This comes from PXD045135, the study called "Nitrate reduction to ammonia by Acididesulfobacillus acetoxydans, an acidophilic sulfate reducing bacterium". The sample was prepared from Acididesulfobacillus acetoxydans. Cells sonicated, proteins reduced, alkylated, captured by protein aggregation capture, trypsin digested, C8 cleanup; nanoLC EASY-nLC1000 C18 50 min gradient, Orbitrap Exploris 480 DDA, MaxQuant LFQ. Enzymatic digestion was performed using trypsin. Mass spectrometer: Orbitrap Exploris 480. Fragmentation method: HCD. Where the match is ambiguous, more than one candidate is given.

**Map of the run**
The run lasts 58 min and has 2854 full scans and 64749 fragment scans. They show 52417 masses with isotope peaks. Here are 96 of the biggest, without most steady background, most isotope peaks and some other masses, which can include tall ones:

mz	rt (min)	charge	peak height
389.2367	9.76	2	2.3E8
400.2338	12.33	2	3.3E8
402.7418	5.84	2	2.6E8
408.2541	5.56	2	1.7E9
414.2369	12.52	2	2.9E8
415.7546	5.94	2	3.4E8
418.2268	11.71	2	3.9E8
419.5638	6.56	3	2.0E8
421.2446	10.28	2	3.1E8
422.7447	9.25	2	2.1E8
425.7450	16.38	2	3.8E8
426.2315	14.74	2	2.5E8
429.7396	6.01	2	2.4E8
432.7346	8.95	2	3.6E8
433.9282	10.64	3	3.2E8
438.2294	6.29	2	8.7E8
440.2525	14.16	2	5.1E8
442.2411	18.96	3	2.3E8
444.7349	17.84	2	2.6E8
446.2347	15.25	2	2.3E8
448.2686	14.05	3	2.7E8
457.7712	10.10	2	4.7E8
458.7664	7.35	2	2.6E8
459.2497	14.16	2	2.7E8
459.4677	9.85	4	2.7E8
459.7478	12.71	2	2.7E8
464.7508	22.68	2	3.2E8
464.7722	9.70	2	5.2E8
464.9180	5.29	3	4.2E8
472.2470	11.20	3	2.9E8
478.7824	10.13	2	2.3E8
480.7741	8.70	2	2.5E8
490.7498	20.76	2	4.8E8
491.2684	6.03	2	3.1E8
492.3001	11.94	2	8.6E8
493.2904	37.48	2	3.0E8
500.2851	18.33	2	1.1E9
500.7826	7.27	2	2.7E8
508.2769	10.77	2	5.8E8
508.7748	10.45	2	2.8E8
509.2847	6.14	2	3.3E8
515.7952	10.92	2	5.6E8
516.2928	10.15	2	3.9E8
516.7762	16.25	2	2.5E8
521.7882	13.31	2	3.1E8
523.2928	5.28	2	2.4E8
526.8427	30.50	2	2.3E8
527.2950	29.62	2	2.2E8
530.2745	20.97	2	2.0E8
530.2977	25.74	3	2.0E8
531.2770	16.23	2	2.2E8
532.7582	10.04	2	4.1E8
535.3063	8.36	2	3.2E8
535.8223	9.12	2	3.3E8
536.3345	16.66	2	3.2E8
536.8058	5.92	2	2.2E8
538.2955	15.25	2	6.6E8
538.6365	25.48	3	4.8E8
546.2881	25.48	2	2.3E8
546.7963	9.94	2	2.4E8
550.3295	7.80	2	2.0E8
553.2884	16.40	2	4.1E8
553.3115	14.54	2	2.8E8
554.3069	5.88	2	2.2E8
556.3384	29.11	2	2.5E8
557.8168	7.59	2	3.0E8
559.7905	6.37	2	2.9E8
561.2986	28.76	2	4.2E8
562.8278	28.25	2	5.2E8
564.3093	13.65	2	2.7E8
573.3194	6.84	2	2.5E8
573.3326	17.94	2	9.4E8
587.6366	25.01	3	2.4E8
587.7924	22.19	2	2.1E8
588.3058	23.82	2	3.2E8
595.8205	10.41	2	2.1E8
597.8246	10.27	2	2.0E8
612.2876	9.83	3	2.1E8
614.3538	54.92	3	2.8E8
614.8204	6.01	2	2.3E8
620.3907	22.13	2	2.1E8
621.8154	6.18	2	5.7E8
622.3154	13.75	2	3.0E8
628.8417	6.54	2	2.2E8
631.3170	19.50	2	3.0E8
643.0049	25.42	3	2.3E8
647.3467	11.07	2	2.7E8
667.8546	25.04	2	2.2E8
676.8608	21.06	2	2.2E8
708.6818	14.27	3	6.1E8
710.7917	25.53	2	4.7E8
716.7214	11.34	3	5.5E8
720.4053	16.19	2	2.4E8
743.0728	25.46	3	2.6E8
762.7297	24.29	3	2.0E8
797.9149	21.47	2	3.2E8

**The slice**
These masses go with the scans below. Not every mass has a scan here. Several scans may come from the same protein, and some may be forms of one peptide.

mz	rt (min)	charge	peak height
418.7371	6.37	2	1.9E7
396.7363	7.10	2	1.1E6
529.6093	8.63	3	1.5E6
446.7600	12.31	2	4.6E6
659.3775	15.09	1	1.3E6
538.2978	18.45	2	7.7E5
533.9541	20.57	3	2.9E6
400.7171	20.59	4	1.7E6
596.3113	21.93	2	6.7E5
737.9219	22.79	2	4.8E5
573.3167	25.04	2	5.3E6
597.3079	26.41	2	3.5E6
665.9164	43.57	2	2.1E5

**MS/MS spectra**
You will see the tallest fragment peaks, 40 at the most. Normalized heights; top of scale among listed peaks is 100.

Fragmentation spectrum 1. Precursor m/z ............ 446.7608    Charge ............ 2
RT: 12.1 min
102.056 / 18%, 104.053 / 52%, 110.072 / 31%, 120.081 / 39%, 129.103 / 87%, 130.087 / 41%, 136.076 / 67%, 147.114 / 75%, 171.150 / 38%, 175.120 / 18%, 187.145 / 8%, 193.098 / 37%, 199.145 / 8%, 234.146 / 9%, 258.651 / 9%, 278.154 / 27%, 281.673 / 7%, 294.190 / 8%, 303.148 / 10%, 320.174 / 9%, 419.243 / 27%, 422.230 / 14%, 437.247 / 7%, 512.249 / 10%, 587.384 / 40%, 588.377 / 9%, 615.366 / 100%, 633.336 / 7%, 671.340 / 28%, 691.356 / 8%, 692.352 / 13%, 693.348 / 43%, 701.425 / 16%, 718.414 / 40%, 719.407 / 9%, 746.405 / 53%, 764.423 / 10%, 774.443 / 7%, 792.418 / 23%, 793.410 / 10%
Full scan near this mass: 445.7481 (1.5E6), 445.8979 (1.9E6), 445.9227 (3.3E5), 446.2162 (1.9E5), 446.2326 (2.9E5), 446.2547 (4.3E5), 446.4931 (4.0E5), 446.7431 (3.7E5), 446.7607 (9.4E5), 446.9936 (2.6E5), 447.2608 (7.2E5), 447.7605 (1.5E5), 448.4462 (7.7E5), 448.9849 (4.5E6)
Top hit: YRVPVMK 98%
Source protein: Transposase (DEACI_3332, A0A8S0VY61)
Assigned peaks:
104.053,imm M
129.103,y(1)-H2O+
130.087,y(1)-NH3+
136.076,imm Y
147.114,y(1)+
258.651,b(4)++
278.154,y(2)+
303.148,b(2)-NH3+
320.174,b(2)+
419.243,b(3)+
615.366,b(5)+
718.414,a(6)+
746.405,b(6)+

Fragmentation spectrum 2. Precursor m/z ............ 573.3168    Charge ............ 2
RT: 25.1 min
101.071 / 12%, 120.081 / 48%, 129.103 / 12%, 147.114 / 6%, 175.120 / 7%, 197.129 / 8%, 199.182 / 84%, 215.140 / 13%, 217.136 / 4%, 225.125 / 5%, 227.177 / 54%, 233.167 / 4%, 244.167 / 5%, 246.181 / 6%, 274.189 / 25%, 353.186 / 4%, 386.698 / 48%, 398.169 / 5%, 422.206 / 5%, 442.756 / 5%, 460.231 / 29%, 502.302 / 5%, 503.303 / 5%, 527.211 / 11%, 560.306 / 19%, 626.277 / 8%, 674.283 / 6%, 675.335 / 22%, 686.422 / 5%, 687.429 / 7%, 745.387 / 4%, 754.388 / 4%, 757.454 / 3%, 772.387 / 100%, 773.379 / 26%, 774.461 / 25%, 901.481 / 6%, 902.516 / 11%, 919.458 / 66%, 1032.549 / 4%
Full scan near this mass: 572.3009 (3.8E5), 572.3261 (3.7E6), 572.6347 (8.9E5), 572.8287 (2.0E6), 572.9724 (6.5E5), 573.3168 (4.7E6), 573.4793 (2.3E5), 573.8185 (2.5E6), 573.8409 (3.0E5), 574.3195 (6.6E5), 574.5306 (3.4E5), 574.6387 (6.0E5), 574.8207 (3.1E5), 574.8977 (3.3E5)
Top hit: LIFPDGQEVK 99%
Source protein: Transposase (DEACI_3332, A0A8S0VY61)
Assigned peaks:
101.071,imm Q
120.081,imm F
129.103,y(1)-H2O+
147.114,y(1)+
199.182,a(2)+
227.177,b(2)+
246.181,y(2)+
386.698,y(7)++
398.169,internal-PDGQ
460.231,y(8)++
527.211,internal-PDGQE
560.306,y(5)+
626.277,internal-PDGQEV
675.335,y(6)+
754.388,b(7)-NH3+
772.387,y(7)+
919.458,y(8)+
1032.549,y(9)+

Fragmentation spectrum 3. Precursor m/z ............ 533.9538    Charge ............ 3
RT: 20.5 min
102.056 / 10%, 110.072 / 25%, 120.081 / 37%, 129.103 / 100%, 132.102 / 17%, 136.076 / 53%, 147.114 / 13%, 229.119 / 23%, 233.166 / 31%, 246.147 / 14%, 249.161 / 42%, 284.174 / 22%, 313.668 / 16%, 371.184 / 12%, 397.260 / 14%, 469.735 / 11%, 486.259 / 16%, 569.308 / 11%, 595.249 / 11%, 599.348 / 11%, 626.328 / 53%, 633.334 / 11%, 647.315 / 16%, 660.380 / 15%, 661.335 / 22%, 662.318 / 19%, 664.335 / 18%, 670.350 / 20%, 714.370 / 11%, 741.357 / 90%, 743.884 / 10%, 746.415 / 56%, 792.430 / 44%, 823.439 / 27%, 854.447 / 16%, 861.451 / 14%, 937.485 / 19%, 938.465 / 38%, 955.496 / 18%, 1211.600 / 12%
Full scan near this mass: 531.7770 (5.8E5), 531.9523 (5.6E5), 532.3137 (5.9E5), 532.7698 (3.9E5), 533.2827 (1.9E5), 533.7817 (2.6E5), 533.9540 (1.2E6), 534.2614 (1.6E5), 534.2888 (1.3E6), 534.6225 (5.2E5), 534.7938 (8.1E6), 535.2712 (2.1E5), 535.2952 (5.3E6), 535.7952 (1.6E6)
Top hit: LFKVEEIDGGDLHK 99%
Source protein: Transposase (DEACI_3332, A0A8S0VY61)
Assigned peaks:
102.056,imm E
110.072,imm H
120.081,imm F
129.103,y(1)-H2O+
147.114,y(1)+
229.119,internal-VE
233.166,a(2)+
284.174,y(2)+
313.668,y(6)++
371.184,y(7)++
397.260,y(3)+
486.259,internal-KVEE
569.308,y(5)+
626.328,y(6)+
670.350,y(12)++
741.357,y(7)+
743.884,y(13)++
746.415,b(6)+
854.447,y(8)+
1211.600,y(11)+
Probably mixed in: LYKPASYNL/2 at m/z 534.79, with y(1)+ 132.102, y(2)+ 246.147, b(6)+ 660.380, y(6)+ 664.335, y(7)+ 792.430, b(7)+ 823.439, b(8)+ 937.485, y(8)+ 955.496

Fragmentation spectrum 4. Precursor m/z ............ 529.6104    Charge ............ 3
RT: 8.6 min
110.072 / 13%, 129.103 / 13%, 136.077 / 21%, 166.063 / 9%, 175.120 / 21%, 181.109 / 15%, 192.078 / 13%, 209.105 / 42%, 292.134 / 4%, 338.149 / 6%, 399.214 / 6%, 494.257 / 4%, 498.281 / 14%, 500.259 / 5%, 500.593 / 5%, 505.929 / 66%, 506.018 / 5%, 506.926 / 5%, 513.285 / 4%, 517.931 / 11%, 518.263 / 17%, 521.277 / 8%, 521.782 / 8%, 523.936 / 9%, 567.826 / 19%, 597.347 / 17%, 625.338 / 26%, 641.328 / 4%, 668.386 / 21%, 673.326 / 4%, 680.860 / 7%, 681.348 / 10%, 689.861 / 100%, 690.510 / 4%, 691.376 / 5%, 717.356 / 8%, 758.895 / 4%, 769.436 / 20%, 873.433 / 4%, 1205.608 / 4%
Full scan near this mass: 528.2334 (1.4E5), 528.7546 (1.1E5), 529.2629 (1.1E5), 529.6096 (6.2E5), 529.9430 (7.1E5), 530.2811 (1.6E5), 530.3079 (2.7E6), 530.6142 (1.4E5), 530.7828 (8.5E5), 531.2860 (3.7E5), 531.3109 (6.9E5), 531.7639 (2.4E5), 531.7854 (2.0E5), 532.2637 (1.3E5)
Top hit: AHEDAAREYGALKR 90%
Source protein: GrpB protein (DEACI_2916, A0A8S0Y3R3)
Assigned peaks:
110.072,imm H
136.077,imm Y
175.120,y(1)+
181.109,a(2)+
209.105,b(2)+
338.149,b(3)+
505.929,y(13)+++
523.936,prec-NH3+++
567.826,y(10)++
625.338,y(11)++
680.860,y(12)-H2O++
681.348,y(12)-NH3++
689.861,y(12)++

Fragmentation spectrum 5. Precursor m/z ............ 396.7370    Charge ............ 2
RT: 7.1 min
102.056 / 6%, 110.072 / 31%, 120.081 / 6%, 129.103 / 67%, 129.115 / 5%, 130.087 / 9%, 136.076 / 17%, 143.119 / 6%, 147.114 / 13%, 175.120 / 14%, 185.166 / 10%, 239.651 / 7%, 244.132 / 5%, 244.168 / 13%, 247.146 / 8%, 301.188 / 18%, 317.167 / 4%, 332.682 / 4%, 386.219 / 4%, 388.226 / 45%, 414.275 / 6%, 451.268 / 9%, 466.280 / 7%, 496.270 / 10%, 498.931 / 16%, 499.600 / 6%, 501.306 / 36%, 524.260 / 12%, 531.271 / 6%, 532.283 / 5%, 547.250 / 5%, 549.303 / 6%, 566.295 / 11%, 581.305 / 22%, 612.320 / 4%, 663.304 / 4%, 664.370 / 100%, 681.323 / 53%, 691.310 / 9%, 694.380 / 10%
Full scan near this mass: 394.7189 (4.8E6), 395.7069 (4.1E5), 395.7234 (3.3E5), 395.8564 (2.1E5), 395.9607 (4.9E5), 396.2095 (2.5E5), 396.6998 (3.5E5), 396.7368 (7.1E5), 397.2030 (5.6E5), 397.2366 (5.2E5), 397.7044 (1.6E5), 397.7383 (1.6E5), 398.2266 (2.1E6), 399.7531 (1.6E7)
Top hit: KYSLGPK 99%
Source protein: Glycerol operon regulatory protein (DEACI_1888, A0A8S0Y2V2)
Assigned peaks:
129.103,y(1)-H2O+
130.087,y(1)-NH3+
136.076,imm Y
147.114,y(1)+
244.168,y(2)+
301.188,y(3)+
332.682,y(6)++
388.226,prec-NH3++
414.275,y(4)+
501.306,y(5)+
532.283,b(5)-NH3+
549.303,b(5)+
664.370,y(6)+

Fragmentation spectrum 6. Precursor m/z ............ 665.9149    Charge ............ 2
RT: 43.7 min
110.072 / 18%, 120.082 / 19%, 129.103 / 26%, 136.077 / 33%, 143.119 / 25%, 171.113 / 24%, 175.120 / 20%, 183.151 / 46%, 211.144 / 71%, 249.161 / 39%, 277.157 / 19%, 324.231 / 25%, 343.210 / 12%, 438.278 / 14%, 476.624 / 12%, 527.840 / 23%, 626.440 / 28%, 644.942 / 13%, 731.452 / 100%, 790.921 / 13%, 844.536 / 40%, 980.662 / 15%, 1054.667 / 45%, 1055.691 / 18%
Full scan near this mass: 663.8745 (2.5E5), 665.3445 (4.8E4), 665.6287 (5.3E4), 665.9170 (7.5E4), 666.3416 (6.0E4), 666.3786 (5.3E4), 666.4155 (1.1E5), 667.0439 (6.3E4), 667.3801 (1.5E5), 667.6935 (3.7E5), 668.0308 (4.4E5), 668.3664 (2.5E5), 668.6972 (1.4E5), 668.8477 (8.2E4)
Top hit: LYPLLPLQVFK 90%
Source protein: Transposase (DEACI_3332, A0A8S0VY61)
Assigned peaks:
120.082,imm F
129.103,y(1)-H2O+
136.077,imm Y
183.151,internal-PL-CO
211.144,internal-PL
249.161,a(2)+
277.157,b(2)+
324.231,internal-PLL
438.278,internal-PLQV
527.840,y(9)++
731.452,y(6)+
844.536,y(7)+
1054.667,y(9)+

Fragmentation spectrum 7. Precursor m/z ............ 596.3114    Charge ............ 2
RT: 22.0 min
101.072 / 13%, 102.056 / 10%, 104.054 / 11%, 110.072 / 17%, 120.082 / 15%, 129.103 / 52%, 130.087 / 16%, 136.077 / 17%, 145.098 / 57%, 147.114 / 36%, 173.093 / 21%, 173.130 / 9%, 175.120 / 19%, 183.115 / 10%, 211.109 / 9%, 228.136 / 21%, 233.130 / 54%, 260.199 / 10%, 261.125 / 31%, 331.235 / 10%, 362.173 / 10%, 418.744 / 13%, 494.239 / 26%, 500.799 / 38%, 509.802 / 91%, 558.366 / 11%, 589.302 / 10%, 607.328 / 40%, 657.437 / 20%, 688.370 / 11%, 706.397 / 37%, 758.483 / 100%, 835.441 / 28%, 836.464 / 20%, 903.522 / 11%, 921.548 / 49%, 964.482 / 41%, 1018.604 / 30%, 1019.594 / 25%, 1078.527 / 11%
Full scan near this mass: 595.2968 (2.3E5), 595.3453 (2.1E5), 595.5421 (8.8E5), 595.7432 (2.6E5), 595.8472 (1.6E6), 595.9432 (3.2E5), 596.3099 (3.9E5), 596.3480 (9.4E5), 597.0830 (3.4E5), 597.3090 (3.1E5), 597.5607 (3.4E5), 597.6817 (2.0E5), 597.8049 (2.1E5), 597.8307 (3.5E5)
Top hit: LNEEVLSMTR 99%
Source protein: Transposase (DEACI_3332, A0A8S0VY61)
Assigned peaks:
102.056,imm E
104.054,imm M
175.120,y(1)+
211.109,b(2)-NH3+
228.136,b(2)+
494.239,y(4)+
607.328,y(5)+
706.397,y(6)+
835.441,y(7)+
964.482,y(8)+
1078.527,y(9)+
Probably mixed in: TAPYTVQVAIK/2 at m/z 595.85, with y(1)+ 147.114, b(2)+ 173.093, y(2)+ 260.199, y(3)+ 331.235, y(5)+ 558.366, y(6)+ 657.437, y(7)+ 758.483, y(8)+ 921.548, y(9)+ 1018.604

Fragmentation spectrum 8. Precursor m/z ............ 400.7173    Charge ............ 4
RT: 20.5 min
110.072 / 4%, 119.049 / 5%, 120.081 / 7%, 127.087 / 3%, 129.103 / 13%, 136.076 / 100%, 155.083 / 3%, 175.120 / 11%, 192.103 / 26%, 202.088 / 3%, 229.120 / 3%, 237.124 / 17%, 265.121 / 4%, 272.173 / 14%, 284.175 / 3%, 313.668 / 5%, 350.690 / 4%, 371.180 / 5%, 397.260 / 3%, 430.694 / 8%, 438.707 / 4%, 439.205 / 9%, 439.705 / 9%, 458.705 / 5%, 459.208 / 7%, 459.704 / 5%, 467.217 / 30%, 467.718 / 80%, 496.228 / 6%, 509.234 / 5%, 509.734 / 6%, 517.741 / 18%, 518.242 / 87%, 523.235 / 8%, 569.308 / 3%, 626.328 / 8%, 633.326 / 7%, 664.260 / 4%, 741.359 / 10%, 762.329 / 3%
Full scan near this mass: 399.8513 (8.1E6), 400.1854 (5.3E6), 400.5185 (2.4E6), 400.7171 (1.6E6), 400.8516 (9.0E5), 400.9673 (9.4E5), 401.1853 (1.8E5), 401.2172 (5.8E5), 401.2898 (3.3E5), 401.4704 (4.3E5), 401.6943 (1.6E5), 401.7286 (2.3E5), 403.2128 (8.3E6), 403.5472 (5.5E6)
Same neutral mass as scan 3, at another charge and at about the same time. Shared peaks include that scan's y(2)+, y(3)+, y(5)+, y(6)+, y(6)++, y(7)+ and y(7)++.
Top hit: LFKVEEIDGGDLHK 90%
Source protein: Transposase (DEACI_3332, A0A8S0VY61)
Assigned peaks:
110.072,imm H
120.081,imm F
129.103,y(1)-H2O+
284.175,y(2)+
313.668,y(6)++
371.180,y(7)++
397.260,y(3)+
569.308,y(5)+
626.328,y(6)+
741.359,y(7)+

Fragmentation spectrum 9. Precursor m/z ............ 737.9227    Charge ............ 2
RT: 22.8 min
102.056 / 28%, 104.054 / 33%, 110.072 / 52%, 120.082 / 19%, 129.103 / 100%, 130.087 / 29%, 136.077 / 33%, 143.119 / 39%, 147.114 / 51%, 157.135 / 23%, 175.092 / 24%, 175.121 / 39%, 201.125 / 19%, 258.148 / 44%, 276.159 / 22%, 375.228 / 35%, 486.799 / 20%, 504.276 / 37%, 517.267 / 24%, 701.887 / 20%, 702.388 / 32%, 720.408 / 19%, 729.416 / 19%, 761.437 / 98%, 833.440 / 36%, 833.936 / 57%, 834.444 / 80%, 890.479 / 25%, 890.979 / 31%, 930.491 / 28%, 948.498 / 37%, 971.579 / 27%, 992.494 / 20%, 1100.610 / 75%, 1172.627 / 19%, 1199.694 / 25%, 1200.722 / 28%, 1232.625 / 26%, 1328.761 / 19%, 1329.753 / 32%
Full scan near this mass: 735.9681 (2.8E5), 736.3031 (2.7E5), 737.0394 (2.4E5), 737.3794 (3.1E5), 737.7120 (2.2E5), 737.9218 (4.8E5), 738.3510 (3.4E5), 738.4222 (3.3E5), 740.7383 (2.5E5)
Top hit: TRLLYNPIEVEK 90%
Source protein: Transposase (DEACI_3332, A0A8S0VY61)
Assigned peaks:
102.056,imm E
129.103,y(1)-H2O+
130.087,y(1)-NH3+
136.077,imm Y
147.114,y(1)+
258.148,y(2)-H2O+
276.159,y(2)+
375.228,y(3)+
504.276,y(4)+
729.416,prec-NH3++
761.437,b(6)+
971.579,b(8)+
1100.610,b(9)+
1199.694,b(10)+

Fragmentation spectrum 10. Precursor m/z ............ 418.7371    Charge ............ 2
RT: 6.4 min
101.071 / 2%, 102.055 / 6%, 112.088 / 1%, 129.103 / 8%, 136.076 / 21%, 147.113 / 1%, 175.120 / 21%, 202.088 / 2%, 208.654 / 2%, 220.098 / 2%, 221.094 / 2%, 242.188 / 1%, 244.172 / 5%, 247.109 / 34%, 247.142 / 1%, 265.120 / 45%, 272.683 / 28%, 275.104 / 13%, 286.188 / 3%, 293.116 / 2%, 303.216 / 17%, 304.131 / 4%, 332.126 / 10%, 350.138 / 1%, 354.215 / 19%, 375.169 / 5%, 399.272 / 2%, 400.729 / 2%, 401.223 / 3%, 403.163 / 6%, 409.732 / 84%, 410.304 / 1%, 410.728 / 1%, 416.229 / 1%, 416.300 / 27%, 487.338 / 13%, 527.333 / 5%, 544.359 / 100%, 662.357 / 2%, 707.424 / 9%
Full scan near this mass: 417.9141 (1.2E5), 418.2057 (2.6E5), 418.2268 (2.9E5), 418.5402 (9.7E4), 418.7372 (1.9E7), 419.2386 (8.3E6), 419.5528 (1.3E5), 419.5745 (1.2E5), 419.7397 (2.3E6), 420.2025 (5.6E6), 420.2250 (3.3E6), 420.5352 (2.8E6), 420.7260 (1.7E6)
Top hit: EYGALKR 99%
Source protein: GrpB protein (DEACI_2916, A0A8S0Y3R3)
Assigned peaks:
102.055,a(1)+
112.088,imm R-NH3
136.076,imm Y
175.120,y(1)+
221.094,internal-YG
242.188,internal-LK
244.172,y(4)++
265.120,a(2)+
272.683,y(5)++
275.104,b(2)-H2O+
286.188,y(2)-NH3+
293.116,b(2)+
303.216,y(2)+
332.126,b(3)-H2O+
350.138,b(3)+
354.215,y(6)++
399.272,y(3)-NH3+
403.163,b(4)-H2O+
409.732,prec-H2O++
416.300,y(3)+
487.338,y(4)+
527.333,y(5)-NH3+
544.359,y(5)+
662.357,b(6)+
707.424,y(6)+

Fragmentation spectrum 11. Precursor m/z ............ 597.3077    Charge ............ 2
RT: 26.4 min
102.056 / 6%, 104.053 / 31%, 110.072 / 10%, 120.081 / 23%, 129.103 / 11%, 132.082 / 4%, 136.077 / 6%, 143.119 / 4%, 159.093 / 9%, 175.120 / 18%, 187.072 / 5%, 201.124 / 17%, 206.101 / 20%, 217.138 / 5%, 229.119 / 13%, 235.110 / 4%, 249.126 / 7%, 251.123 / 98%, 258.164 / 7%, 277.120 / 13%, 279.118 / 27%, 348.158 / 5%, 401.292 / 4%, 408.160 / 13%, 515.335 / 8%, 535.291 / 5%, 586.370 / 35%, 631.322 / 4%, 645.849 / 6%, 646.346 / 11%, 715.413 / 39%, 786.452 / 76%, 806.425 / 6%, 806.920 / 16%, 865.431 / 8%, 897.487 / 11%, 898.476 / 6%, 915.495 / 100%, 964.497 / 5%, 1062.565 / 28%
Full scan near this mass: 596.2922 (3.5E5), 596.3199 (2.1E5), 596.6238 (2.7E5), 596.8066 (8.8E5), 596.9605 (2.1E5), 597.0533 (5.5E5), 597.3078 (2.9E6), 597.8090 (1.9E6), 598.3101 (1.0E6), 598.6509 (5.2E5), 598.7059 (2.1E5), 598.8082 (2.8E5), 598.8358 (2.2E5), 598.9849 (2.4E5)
Top hit: MFEAEANLIR 99%
Source protein: GrpB protein (DEACI_2916, A0A8S0Y3R3)
Assigned peaks:
102.056,imm E
104.053,imm M
120.081,imm F
175.120,y(1)+
249.126,internal-FE-CO
251.123,a(2)+
277.120,internal-FE
279.118,b(2)+
348.158,internal-FEA
401.292,y(3)+
408.160,b(3)+
515.335,y(4)+
586.370,y(5)+
715.413,y(6)+
786.452,y(7)+
897.487,y(8)-H2O+
898.476,y(8)-NH3+
915.495,y(8)+
1062.565,y(9)+

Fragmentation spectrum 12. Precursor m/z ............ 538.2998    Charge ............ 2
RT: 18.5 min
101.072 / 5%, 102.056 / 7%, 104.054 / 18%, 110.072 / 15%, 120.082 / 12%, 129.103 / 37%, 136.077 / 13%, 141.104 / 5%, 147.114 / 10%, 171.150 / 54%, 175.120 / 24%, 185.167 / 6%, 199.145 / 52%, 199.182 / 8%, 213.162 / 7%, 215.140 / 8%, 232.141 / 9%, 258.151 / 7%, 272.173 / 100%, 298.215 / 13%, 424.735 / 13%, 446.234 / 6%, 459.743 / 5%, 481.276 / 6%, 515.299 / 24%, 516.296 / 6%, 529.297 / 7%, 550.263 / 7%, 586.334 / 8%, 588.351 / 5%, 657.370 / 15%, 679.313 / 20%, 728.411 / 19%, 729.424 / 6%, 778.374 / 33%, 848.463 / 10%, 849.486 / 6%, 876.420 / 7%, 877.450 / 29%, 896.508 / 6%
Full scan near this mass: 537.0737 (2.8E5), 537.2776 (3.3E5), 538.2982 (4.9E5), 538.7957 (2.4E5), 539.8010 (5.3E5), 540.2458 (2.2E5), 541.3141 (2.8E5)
Top hit: VVVVEYDPR 90%
Source protein: GrpB protein (DEACI_2916, A0A8S0Y3R3)
Assigned peaks:
102.056,imm E
136.077,imm Y
171.150,a(2)+
175.120,y(1)+
199.145,b(2)+
272.173,y(2)+
298.215,b(3)+
529.297,prec-H2O++
550.263,y(4)+
679.313,y(5)+
778.374,y(6)+
877.450,y(7)+

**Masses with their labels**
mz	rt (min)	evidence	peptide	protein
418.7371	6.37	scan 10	EYGALKR	GrpB protein (A0A8S0Y3R3)
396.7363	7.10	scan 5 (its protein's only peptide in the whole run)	KYSLGPK	Glycerol operon regulatory protein (A0A8S0Y2V2) (rests on one peptide)
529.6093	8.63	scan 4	AHEDAAREYGALKR	GrpB protein (A0A8S0Y3R3)
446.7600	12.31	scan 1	YRVPVMK	Transposase (A0A8S0VY61)
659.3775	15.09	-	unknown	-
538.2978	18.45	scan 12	VVVVEYDPR	GrpB protein (A0A8S0Y3R3)
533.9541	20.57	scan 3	LFKVEEIDGGDLHK	Transposase (A0A8S0VY61)
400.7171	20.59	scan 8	LFKVEEIDGGDLHK	Transposase (A0A8S0VY61)
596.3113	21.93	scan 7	LNEEVLSMTR	Transposase (A0A8S0VY61)
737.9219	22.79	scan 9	TRLLYNPIEVEK	Transposase (A0A8S0VY61)
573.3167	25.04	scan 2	LIFPDGQEVK	Transposase (A0A8S0VY61)
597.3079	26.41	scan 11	MFEAEANLIR	GrpB protein (A0A8S0Y3R3)
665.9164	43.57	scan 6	LYPLLPLQVFK	Transposase (A0A8S0VY61)

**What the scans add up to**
- Scans 1, 2, 3, 6, 7, 8 and 9: 6 peptides of Transposase (DEACI_3332, A0A8S0VY61). These scans cover residues 145-161, 175-185, 225-238 and 260-279 of its 334 residues.
- Scans 4, 10, 11 and 12: 4 peptides of GrpB protein (DEACI_2916, A0A8S0Y3R3). These scans cover residues 3-11, 15-24 and 122-135 of its 170 residues.